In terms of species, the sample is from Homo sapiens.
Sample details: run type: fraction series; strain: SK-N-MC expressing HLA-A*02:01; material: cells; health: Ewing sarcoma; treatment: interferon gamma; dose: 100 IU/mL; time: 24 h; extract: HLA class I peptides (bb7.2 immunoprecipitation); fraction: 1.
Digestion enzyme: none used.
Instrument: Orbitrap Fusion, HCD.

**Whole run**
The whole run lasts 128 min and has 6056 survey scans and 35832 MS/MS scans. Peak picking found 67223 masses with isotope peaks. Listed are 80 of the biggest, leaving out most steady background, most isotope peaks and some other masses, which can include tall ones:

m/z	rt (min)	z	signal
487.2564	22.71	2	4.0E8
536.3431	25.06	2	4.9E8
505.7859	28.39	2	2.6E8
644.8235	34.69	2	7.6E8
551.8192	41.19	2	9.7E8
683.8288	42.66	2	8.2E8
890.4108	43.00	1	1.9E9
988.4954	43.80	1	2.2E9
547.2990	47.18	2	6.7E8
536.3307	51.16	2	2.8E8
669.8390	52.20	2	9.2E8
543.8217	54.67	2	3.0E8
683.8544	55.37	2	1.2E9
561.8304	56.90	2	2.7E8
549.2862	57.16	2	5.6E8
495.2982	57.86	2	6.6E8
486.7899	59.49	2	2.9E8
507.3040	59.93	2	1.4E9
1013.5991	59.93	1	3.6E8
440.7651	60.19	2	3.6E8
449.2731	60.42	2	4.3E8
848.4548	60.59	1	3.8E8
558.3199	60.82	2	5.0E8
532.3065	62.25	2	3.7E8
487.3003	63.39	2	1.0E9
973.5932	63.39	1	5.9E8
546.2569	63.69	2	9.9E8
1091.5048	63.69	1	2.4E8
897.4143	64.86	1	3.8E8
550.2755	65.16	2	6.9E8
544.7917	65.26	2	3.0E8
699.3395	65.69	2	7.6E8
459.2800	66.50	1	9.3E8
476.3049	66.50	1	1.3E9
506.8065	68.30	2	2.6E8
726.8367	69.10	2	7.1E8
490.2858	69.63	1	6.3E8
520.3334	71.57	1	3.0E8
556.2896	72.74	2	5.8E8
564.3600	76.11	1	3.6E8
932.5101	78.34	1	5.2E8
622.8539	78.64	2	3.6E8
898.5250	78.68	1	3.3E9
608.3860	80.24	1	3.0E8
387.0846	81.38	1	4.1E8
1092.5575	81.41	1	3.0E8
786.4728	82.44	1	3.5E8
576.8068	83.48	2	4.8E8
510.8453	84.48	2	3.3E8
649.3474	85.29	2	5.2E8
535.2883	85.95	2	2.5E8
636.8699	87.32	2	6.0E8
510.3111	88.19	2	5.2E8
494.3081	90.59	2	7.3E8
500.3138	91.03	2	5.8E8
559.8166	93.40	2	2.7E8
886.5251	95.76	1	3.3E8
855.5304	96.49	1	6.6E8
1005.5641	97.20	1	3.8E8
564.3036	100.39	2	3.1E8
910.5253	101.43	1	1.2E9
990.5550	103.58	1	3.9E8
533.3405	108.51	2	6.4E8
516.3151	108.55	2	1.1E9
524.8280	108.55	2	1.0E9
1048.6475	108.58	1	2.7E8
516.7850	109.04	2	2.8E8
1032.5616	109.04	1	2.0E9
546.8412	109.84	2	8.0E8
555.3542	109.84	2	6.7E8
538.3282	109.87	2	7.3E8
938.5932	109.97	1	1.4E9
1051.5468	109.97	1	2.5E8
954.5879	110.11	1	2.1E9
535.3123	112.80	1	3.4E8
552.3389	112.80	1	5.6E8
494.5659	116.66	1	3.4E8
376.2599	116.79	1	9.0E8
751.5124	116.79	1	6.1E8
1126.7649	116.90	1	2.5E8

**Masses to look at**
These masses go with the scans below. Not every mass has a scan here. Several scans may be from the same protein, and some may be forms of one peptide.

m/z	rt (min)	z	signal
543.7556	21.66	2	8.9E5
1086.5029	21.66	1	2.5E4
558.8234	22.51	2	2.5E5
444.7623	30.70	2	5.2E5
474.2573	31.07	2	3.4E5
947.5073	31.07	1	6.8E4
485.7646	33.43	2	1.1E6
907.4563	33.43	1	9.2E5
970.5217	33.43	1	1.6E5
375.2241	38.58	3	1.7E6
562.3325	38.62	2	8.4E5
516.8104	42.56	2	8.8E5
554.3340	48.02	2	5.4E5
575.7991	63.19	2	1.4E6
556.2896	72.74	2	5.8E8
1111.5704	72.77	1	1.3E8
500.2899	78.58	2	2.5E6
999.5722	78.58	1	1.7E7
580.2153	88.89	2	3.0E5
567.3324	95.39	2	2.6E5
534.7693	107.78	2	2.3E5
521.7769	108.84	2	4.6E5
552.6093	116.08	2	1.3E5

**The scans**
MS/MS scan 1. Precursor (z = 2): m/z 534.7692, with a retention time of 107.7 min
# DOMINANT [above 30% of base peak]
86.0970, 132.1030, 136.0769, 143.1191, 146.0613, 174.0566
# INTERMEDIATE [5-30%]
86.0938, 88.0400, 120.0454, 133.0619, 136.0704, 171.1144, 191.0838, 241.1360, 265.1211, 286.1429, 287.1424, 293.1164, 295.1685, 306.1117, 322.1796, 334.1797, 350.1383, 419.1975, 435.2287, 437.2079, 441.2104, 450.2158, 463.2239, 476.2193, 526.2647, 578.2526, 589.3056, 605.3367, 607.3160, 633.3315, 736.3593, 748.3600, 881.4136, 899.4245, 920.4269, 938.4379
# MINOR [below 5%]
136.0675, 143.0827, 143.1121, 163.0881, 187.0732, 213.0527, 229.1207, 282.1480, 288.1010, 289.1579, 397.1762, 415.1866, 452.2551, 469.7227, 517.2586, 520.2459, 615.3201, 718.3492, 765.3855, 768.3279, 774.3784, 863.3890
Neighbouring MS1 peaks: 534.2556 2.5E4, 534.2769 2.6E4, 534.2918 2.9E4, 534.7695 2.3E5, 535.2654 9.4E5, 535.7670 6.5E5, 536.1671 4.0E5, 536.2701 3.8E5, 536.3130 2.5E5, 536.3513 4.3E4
Putative peptide: SMLAELEYL (prob. 40%)
What each peak is: {"86.0970": "imm L/I", "132.1030": "y1", "136.0769": "imm Y", "191.0838": "a2", "295.1685": "y2", "526.2647": "precursor-NH3++", "774.3784": "b7"}

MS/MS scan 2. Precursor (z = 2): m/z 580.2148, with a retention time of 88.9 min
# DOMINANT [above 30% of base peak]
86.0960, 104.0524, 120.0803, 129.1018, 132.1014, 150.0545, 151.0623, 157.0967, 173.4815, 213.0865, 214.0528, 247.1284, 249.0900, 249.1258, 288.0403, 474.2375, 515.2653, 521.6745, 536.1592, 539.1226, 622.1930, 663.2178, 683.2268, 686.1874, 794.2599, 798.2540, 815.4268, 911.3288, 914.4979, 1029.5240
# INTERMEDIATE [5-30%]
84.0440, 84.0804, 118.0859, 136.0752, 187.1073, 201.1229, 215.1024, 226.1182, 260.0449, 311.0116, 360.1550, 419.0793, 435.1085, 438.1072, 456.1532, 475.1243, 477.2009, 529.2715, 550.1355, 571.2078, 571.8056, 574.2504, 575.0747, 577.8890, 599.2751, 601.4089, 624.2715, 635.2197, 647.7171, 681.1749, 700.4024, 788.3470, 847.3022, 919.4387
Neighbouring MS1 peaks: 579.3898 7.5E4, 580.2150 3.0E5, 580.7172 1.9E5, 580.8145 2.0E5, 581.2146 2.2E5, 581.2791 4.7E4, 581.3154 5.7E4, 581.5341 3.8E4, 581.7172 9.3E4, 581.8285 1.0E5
Putative peptide: no peptide assigned

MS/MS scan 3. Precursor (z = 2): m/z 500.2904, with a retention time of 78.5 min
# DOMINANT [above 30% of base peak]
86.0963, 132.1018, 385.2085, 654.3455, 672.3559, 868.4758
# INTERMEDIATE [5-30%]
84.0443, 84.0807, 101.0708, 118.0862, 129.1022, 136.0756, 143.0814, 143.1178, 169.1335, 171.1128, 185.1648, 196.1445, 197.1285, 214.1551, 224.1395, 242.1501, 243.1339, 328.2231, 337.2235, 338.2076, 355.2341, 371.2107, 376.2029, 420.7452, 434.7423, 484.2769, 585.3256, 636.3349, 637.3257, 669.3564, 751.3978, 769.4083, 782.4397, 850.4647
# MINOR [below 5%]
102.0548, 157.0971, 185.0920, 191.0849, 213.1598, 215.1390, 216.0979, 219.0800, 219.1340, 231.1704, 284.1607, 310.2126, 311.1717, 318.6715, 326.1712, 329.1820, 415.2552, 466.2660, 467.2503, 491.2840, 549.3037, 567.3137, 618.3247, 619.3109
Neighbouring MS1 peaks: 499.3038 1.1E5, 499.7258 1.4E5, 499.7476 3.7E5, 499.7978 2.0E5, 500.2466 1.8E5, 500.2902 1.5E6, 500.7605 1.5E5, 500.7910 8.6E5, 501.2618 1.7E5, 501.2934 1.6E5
Putative peptide: QLIETSPVL (prob. 99%)
What each peak is: {"84.0443": "imm E-H2O", "86.0963": "imm L/I", "101.0708": "a1", "102.0548": "imm E", "132.1018": "y1", "157.0971": "internal-SP-CO", "169.1335": "internal-PV-CO", "185.0920": "internal-SP", "197.1285": "internal-PV", "213.1598": "y2-H2O", "214.1551": "a2", "215.1390": "internal-IE-CO", "224.1395": "b2-H2O", "231.1704": "y2", "242.1501": "b2", "243.1339": "internal-IE", "284.1607": "internal-SPV", "310.2126": "y3-H2O", "328.2231": "y3", "337.2235": "b3-H2O", "338.2076": "b3-NH3", "355.2341": "b3", "385.2085": "internal-TSPV", "415.2552": "y4", "466.2660": "b4-H2O", "467.2503": "b4-NH3", "484.2769": "b4", "491.2840": "precursor-H2O++", "567.3137": "b5-H2O", "585.3256": "b5", "654.3455": "b6-H2O", "672.3559": "b6", "751.3978": "b7-H2O", "769.4083": "b7", "850.4647": "b8-H2O", "868.4758": "b8"}

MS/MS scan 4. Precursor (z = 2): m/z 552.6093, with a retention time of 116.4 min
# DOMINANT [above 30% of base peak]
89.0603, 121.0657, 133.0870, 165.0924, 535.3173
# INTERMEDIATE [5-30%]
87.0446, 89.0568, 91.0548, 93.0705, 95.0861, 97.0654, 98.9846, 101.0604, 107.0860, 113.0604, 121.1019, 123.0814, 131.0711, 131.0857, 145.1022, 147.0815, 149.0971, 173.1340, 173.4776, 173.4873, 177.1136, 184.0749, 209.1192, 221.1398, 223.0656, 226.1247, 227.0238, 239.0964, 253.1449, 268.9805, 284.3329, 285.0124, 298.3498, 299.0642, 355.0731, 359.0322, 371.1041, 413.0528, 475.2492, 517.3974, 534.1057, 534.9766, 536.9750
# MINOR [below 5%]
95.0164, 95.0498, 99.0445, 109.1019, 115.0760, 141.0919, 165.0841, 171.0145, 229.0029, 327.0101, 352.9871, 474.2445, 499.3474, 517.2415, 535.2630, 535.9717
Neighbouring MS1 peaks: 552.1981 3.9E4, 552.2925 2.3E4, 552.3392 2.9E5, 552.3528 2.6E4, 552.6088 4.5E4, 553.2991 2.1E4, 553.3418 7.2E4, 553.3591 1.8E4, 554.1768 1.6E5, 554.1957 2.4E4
Putative peptide: not identified

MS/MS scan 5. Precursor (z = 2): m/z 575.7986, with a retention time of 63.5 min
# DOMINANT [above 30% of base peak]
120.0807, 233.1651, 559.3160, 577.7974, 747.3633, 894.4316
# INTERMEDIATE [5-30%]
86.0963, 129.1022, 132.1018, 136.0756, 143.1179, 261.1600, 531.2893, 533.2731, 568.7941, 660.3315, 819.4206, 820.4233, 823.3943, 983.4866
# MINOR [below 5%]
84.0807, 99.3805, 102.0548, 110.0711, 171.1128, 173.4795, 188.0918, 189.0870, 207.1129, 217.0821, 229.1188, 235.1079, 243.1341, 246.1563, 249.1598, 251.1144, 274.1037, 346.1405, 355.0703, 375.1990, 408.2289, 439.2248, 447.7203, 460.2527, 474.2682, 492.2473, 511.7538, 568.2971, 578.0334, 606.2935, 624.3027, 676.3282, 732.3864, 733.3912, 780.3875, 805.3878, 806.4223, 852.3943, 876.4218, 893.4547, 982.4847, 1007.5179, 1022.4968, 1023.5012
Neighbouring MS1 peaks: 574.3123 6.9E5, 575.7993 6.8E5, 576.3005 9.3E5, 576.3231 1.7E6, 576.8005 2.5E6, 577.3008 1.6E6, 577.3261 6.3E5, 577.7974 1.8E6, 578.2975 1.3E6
Putative peptide: no peptide assigned

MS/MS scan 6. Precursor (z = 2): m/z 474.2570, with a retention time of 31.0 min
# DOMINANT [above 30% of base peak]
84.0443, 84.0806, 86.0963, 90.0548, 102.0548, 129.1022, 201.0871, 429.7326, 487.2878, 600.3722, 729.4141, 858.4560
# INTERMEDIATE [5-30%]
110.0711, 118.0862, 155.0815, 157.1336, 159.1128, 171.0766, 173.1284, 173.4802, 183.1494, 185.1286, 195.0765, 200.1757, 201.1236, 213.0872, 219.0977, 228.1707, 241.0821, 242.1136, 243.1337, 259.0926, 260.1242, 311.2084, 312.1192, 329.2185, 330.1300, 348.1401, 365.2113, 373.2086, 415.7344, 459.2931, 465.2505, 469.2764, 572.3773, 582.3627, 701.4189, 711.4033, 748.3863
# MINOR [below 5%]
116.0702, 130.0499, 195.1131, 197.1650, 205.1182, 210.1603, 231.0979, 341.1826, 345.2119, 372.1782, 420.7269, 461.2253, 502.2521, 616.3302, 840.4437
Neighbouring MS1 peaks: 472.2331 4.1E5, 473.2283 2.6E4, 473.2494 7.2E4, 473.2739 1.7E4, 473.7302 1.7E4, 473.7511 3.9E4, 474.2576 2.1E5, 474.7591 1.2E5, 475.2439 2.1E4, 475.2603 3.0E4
Putative peptide: KVTSAIEEA (prob. 99%)
What each peak is: {"84.0443": "imm E-H2O", "84.0806": "imm K-NH3", "86.0963": "imm L/I", "90.0548": "y1", "102.0548": "imm E", "157.1336": "internal-AI-CO", "173.1284": "internal-VT-CO", "185.1286": "internal-AI", "200.1757": "a2", "201.0871": "y2-H2O", "201.1236": "internal-VT", "210.1603": "b2-H2O", "219.0977": "y2", "228.1707": "b2", "231.0979": "internal-EE-CO", "241.0821": "internal-EE-H2O", "242.1136": "internal-TSA-H2O", "243.1337": "internal-IE", "259.0926": "internal-EE", "260.1242": "internal-TSA", "311.2084": "b3-H2O", "329.2185": "b3", "330.1300": "y3-H2O", "348.1401": "y3", "365.2113": "b7++", "372.1782": "internal-IEE", "373.2086": "internal-TSAI", "420.7269": "b8-H2O++", "429.7326": "b8++", "459.2931": "a5", "461.2253": "y4", "465.2505": "precursor-H2O++", "469.2764": "b5-H2O", "487.2878": "b5", "572.3773": "a6", "582.3627": "b6-H2O", "600.3722": "b6", "701.4189": "a7", "711.4033": "b7-H2O", "729.4141": "b7", "840.4437": "b8-H2O", "858.4560": "b8"}

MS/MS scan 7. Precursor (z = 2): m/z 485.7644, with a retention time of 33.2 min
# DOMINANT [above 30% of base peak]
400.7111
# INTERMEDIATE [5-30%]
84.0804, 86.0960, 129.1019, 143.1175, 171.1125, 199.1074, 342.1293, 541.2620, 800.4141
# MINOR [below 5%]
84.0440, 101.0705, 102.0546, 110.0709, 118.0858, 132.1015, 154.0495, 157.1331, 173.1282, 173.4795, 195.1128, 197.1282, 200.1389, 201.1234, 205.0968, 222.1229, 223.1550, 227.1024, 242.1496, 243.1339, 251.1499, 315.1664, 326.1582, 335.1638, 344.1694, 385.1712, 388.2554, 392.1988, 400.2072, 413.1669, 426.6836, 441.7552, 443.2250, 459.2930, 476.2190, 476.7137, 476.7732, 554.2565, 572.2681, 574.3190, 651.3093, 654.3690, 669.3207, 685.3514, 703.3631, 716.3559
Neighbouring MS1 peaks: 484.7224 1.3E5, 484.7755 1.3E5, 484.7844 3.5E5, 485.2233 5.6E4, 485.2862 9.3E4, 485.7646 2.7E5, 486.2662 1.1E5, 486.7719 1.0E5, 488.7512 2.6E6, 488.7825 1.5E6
Putative peptide: AVPEDAKQL (prob. 99%)
What each peak is: {"84.0440": "imm E-H2O", "84.0804": "imm K-NH3", "86.0960": "imm L/I", "101.0705": "imm Q", "102.0546": "imm E", "132.1015": "y1", "143.1175": "a2", "171.1125": "b2", "197.1282": "internal-VP", "199.1074": "internal-PE-CO", "200.1389": "internal-AK", "227.1024": "internal-PE", "242.1496": "y2-H2O", "243.1339": "y2-NH3", "315.1664": "internal-DAK", "342.1293": "internal-PED", "388.2554": "y3", "392.1988": "y7-NH3++", "400.7111": "y7++", "413.1669": "internal-PEDA", "443.2250": "internal-DAKQ", "459.2930": "y4", "541.2620": "internal-PEDAK", "574.3190": "y5", "669.3207": "internal-PEDAKQ", "685.3514": "y6-H2O", "703.3631": "y6", "800.4141": "y7"}

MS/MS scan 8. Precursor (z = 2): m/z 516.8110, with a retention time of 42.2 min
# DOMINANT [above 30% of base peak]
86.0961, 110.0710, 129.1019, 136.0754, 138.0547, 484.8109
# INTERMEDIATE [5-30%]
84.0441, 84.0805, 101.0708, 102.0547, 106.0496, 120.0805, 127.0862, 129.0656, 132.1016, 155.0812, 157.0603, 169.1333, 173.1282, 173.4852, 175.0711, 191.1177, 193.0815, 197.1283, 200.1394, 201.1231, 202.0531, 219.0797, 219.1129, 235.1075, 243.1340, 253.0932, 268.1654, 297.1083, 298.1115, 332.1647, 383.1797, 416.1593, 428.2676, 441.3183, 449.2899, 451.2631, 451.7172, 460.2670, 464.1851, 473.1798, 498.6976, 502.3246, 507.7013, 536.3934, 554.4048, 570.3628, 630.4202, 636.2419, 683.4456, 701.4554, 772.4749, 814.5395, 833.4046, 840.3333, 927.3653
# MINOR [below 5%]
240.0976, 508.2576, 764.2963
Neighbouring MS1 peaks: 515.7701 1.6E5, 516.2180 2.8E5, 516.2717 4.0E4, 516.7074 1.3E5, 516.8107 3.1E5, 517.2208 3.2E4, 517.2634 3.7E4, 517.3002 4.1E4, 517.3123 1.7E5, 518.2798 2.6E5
Putative peptide: AM(+15.99)LAKKLEL (prob. 99%)
What each peak is: {"84.0441": "imm E-H2O", "84.0805": "imm K-NH3", "86.0961": "imm L/I", "102.0547": "imm E", "132.1016": "y1", "155.0812": "b2-CH4SO", "219.0797": "b2", "243.1340": "y2-H2O", "268.1654": "b3-CH4SO", "332.1647": "b3", "441.3183": "internal-LAKK", "451.2631": "b8++", "484.8109": "precursor-CH4SO++", "502.3246": "y4", "630.4202": "y5", "683.4456": "y6-H2O", "701.4554": "y6", "772.4749": "b7", "814.5395": "y7"}

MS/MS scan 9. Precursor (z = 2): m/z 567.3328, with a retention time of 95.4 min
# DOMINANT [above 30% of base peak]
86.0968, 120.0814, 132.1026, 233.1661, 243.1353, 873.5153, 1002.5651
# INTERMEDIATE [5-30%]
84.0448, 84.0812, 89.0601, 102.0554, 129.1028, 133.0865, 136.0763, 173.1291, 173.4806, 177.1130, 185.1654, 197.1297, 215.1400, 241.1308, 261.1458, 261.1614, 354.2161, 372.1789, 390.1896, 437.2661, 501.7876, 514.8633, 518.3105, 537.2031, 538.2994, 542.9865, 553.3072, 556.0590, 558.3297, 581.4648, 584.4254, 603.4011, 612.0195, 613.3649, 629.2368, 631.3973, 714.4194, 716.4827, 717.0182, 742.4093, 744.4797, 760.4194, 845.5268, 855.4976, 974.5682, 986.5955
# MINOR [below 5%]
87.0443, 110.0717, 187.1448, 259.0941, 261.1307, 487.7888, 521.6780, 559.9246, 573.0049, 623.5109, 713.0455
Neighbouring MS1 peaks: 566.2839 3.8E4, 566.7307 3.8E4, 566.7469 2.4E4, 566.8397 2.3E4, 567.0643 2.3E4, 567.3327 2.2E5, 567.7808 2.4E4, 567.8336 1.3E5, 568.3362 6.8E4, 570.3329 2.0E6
Putative peptide: FLTRLLEEI (prob. 99%)
What each peak is: {"84.0448": "imm E-H2O", "86.0968": "imm L/I", "102.0554": "imm E", "120.0814": "imm F", "132.1026": "y1", "187.1448": "internal-LT-CO", "197.1297": "internal-LT-H2O", "215.1400": "internal-LT", "233.1661": "a2", "243.1353": "y2-H2O", "259.0941": "internal-EE", "261.1458": "y2", "261.1614": "b2", "372.1789": "y3-H2O", "390.1896": "y3", "437.2661": "b7++", "501.7876": "b8++", "518.3105": "b4", "558.3297": "precursor-H2O++", "603.4011": "a5", "631.3973": "b5", "716.4827": "a6", "744.4797": "b6", "974.5682": "a8", "986.5955": "y8", "1002.5651": "b8"}

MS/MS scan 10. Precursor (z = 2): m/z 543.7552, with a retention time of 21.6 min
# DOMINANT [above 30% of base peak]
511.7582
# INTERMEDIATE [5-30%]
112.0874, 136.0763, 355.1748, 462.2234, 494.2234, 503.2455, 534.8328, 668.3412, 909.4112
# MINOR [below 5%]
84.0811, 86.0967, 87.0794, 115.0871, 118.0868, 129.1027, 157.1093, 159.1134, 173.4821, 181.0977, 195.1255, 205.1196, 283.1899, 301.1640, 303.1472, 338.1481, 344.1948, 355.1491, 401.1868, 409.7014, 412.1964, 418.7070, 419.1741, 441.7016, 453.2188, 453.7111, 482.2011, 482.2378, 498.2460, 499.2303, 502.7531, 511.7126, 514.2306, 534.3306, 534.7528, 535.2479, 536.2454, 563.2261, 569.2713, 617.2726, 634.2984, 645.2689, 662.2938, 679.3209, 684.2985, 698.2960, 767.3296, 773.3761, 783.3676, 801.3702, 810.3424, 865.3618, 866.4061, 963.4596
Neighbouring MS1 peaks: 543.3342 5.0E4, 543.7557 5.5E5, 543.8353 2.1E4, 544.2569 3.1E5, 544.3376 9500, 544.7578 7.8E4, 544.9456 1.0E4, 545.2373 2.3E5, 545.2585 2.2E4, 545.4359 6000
Putative peptide: RM(+15.99)DGSYRSV (prob. 90%)
What each peak is: {"112.0874": "imm R-NH3", "118.0868": "y1", "136.0763": "imm Y", "205.1196": "y2", "344.1948": "y3-NH3", "355.1748": "b3-CH4SO", "412.1964": "b4-CH4SO", "419.1741": "b3", "441.7016": "b7++", "499.2303": "b5-CH4SO", "511.7582": "precursor-CH4SO++", "534.7528": "precursor-H2O++", "535.2479": "precursor-NH3++", "563.2261": "b5", "662.2938": "b6-CH4SO", "668.3412": "y6", "783.3676": "y7", "865.3618": "b7-NH3", "866.4061": "y8-CH4SO"}

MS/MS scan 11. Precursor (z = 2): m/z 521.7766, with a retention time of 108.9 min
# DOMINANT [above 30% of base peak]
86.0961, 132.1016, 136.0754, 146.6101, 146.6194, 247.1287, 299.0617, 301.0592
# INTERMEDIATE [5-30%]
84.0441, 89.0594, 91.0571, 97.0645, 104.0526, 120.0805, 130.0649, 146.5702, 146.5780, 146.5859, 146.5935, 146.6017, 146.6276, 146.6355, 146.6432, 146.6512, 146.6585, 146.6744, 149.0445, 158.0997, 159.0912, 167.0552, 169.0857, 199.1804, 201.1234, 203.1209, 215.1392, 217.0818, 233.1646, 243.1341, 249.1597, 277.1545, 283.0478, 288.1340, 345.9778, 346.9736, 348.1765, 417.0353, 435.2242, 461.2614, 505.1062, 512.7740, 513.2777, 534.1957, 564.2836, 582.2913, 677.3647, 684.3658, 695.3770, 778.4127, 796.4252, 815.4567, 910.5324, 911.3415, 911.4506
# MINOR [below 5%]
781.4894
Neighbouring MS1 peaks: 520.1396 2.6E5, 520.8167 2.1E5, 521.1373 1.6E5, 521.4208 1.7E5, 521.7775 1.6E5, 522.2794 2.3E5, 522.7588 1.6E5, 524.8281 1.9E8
Putative peptide: YLGTFLTDL (prob. 95%)
What each peak is: {"86.0961": "imm L/I", "120.0805": "imm F", "132.1016": "y1", "136.0754": "imm Y", "215.1392": "internal-LT", "217.0818": "internal-TD", "247.1287": "y2", "249.1597": "a2", "277.1545": "b2", "348.1765": "y3", "435.2242": "b4", "461.2614": "y4", "512.7740": "precursor-H2O++", "513.2777": "precursor-H2O++ 13C", "564.2836": "b5-H2O", "582.2913": "b5", "677.3647": "b6-H2O", "695.3770": "b6", "778.4127": "b7-H2O", "796.4252": "b7", "911.4506": "b8"}

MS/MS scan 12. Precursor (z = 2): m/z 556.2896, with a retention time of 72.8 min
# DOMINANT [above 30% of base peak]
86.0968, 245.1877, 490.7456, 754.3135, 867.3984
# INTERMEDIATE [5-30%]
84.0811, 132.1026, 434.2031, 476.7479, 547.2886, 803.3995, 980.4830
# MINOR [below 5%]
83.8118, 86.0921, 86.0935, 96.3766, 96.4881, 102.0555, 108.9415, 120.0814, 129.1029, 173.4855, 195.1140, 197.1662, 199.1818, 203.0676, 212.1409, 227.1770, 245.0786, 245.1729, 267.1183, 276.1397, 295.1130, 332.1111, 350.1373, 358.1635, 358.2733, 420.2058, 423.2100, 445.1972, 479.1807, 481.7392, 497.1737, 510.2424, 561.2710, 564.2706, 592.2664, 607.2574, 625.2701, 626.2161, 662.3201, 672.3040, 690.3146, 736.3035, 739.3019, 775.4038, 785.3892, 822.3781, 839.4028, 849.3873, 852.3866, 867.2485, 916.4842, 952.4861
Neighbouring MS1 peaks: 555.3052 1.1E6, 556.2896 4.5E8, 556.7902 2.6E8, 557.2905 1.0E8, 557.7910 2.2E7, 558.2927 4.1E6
Putative peptide: KM(+15.99)FSDEILL (prob. 99%)
What each peak is: {"84.0811": "imm K-NH3", "86.0968": "imm L/I", "102.0555": "imm E", "120.0814": "imm F", "132.1026": "y1", "203.0676": "internal-SD", "212.1409": "b2-CH4SO", "227.1770": "y2-H2O", "245.0786": "internal-DE", "245.1877": "y2", "267.1183": "internal-M(+15.99)F-CO", "276.1397": "b2", "295.1130": "internal-M(+15.99)F", "332.1111": "internal-SDE", "350.1373": "internal-FSD", "358.1635": "internal-DEI", "358.2733": "y3", "423.2100": "b3", "434.2031": "b7++", "445.1972": "internal-SDEI", "479.1807": "internal-FSDE", "481.7392": "b8-H2O++", "490.7456": "b8++", "497.1737": "internal-M(+15.99)FSD", "510.2424": "b4", "547.2886": "precursor-H2O++", "561.2710": "b5-CH4SO", "607.2574": "b5-H2O", "625.2701": "b5", "690.3146": "b6-CH4SO", "736.3035": "b6-H2O", "754.3135": "b6", "803.3995": "b7-CH4SO", "839.4028": "a7", "849.3873": "b7-H2O", "867.3984": "b7", "916.4842": "b8-CH4SO", "952.4861": "a8", "980.4830": "b8"}

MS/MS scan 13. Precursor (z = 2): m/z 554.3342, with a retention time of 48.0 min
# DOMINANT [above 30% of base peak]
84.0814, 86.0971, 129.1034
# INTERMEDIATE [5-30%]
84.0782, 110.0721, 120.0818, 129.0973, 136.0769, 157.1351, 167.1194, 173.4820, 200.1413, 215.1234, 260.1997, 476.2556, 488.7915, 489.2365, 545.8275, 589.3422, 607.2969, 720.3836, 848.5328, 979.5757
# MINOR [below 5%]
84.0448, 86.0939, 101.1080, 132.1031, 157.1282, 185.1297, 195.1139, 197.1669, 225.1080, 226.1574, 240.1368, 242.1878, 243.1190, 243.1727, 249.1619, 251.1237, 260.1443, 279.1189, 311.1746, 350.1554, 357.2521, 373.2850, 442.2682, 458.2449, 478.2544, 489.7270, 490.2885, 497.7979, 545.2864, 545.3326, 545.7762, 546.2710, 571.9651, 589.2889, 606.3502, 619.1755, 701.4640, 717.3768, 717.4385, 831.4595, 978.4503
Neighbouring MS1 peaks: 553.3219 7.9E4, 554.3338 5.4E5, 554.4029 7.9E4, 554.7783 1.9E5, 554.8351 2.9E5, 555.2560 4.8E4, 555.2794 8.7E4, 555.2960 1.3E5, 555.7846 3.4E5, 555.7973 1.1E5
Putative peptide: KMFAKELKL (prob. 99%)
What each peak is: {"84.0448": "imm E-H2O", "84.0814": "imm K-NH3", "86.0971": "imm L/I", "101.1080": "a1", "120.0818": "imm F", "132.1031": "y1", "242.1878": "y2-H2O", "243.1190": "b2-NH3", "243.1727": "y2-NH3", "260.1443": "b2", "260.1997": "y2", "350.1554": "internal-MFA", "373.2850": "y3", "442.2682": "internal-AKEL", "476.2556": "internal-FAKE", "478.2544": "b4", "488.7915": "b8++", "490.2885": "y8++", "545.3326": "precursor-H2O++", "545.8275": "precursor-NH3++", "606.3502": "b5", "701.4640": "y6", "717.3768": "b6-H2O", "831.4595": "b7-NH3", "848.5328": "y7", "979.5757": "y8"}

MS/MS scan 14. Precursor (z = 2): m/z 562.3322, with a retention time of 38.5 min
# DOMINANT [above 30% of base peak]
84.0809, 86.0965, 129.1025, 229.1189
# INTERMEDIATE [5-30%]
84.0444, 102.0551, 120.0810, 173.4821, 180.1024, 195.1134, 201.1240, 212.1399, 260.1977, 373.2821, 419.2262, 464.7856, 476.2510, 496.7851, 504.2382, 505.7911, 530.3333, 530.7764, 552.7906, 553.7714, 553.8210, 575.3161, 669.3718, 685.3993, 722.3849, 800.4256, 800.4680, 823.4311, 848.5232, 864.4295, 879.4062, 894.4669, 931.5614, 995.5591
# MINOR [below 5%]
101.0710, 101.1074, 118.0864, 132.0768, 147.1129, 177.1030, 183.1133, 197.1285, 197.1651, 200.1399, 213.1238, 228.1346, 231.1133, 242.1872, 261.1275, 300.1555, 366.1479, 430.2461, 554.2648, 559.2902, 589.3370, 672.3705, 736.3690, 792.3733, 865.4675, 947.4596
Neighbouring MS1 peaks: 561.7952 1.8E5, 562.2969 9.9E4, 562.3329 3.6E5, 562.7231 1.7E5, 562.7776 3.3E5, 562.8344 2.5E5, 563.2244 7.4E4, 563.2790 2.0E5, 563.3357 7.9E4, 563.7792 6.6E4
Compared with scan 13, this peptide measures about 16.00 Da heavier. Recurring here: that scan's y2, y3 and y7. Moved by the same mass, divided by the ion's charge: that scan's b8++ to 496.7851, y8 to 995.5591.
Putative peptide: KM(+15.99)FAKELKL (prob. 99%)
What each peak is: {"84.0444": "imm E-H2O", "84.0809": "imm K-NH3", "86.0965": "imm L/I", "101.1074": "a1", "102.0551": "imm E", "120.0810": "imm F", "212.1399": "b2-CH4SO", "242.1872": "y2-H2O", "260.1977": "y2", "373.2821": "y3", "430.2461": "b4-CH4SO", "496.7851": "b8++", "530.3333": "precursor-CH4SO++", "553.8210": "precursor-NH3++", "800.4680": "b7-CH4SO", "848.5232": "y7", "931.5614": "y8-CH4SO", "995.5591": "y8"}

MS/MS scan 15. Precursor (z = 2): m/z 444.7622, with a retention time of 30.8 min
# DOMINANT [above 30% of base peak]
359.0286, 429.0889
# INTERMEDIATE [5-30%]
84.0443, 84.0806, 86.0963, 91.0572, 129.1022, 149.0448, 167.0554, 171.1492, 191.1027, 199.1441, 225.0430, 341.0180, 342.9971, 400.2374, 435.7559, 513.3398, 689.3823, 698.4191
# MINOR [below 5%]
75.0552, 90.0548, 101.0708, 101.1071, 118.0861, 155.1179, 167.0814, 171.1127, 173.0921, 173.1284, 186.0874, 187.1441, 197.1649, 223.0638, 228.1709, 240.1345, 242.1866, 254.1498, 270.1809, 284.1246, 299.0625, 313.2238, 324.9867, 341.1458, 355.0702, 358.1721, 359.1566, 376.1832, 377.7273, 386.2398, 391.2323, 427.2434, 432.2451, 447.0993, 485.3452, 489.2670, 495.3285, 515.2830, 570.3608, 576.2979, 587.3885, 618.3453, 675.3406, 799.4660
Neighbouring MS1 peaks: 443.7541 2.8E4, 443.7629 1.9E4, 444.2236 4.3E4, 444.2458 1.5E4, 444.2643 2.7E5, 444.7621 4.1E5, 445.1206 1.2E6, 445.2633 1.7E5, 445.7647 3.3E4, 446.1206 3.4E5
Putative peptide: KIASIGQTA (prob. 99%)
What each peak is: {"84.0443": "imm Q-NH3", "84.0806": "imm K-NH3", "86.0963": "imm L/I", "90.0548": "y1", "101.0708": "imm Q", "101.1071": "a1", "173.0921": "y2-H2O", "191.1027": "y2", "242.1866": "b2", "313.2238": "b3", "358.1721": "y4-H2O", "359.1566": "y4-NH3", "376.1832": "y4", "391.2323": "b8-H2O++", "400.2374": "b8++", "435.7559": "precursor-H2O++", "485.3452": "a5", "489.2670": "y5", "495.3285": "b5-H2O", "513.3398": "b5", "570.3608": "b6", "576.2979": "y6", "698.4191": "b7", "799.4660": "b8"}

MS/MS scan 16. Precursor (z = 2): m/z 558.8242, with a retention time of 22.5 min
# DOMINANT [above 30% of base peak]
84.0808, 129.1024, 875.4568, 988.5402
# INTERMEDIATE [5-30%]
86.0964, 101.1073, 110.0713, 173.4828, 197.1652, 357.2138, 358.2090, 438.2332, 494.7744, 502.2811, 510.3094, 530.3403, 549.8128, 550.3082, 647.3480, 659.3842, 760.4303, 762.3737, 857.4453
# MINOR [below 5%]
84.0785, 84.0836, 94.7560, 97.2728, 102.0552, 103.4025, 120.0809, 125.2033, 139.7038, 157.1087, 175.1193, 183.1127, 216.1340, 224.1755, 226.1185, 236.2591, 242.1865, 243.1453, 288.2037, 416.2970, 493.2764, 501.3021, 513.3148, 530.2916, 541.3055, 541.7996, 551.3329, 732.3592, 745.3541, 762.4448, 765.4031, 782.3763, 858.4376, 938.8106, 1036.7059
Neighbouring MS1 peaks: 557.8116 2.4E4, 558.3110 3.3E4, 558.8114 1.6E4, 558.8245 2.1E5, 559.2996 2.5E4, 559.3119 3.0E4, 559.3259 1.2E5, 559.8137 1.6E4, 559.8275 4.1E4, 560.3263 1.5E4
Putative peptide: KLDTENKRL (prob. 99%)
What each peak is: {"84.0808": "imm K-NH3", "86.0964": "imm L/I", "101.1073": "a1", "102.0552": "imm E", "224.1755": "b2-H2O", "242.1865": "b2", "243.1453": "internal-NK", "288.2037": "y2", "357.2138": "b3", "416.2970": "y3", "438.2332": "y7++", "493.2764": "b8++", "494.7744": "y8++", "513.3148": "y4-NH3", "530.3403": "y4", "549.8128": "precursor-H2O++", "550.3082": "precursor-NH3++", "659.3842": "y5", "760.4303": "y6", "857.4453": "y7-H2O", "858.4376": "y7-NH3", "875.4568": "y7", "988.5402": "y8"}

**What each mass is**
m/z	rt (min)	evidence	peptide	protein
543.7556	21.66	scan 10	RM(+15.99)DGSYRSV	KRIT1
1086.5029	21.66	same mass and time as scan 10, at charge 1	RM(+15.99)DGSYRSV	KRIT1
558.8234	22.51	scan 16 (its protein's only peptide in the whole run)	KLDTENKRL	NPHP3 (rests on one peptide)
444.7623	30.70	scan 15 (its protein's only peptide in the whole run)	KIASIGQTA	AFTPH (rests on one peptide)
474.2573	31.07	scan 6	KVTSAIEEA	MGA
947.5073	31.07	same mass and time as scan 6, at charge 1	KVTSAIEEA	MGA
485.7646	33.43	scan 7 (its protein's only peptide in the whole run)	AVPEDAKQL	BCAR1 (rests on one peptide)
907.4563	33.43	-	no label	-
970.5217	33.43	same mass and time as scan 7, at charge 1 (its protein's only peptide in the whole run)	AVPEDAKQL	BCAR1 (rests on one peptide)
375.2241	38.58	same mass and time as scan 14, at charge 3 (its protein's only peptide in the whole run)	KM(+15.99)FAKELKL	IMP4 (rests on one peptide)
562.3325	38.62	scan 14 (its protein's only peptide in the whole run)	KM(+15.99)FAKELKL	IMP4 (rests on one peptide)
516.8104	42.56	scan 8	AM(+15.99)LAKKLEL	DROSHA
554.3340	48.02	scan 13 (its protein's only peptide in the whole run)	KMFAKELKL	IMP4 (rests on one peptide)
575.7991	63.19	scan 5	no label	-
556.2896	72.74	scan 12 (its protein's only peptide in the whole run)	KM(+15.99)FSDEILL	POGLUT3 (rests on one peptide)
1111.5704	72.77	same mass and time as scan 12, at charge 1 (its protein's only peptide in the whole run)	KM(+15.99)FSDEILL	POGLUT3 (rests on one peptide)
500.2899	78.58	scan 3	QLIETSPVL	DROSHA
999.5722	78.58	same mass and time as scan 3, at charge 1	QLIETSPVL	DROSHA
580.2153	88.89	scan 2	no label	-
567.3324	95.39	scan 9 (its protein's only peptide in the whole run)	FLTRLLEEI	GJC1 (or a close relative) (rests on one peptide)
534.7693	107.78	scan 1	SMLAELEYL (only a guess)	MGA, if the peptide is right
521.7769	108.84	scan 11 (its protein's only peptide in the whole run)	YLGTFLTDL	RALGDS (or a close relative) (rests on one peptide)
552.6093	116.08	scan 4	no label	-

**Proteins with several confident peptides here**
- Scans 3 and 8: 2 peptides of Ribonuclease 3 (DROSHA, Q9NRR4). These scans cover residues 1010-1018 and 1096-1104 of its 1374 residues.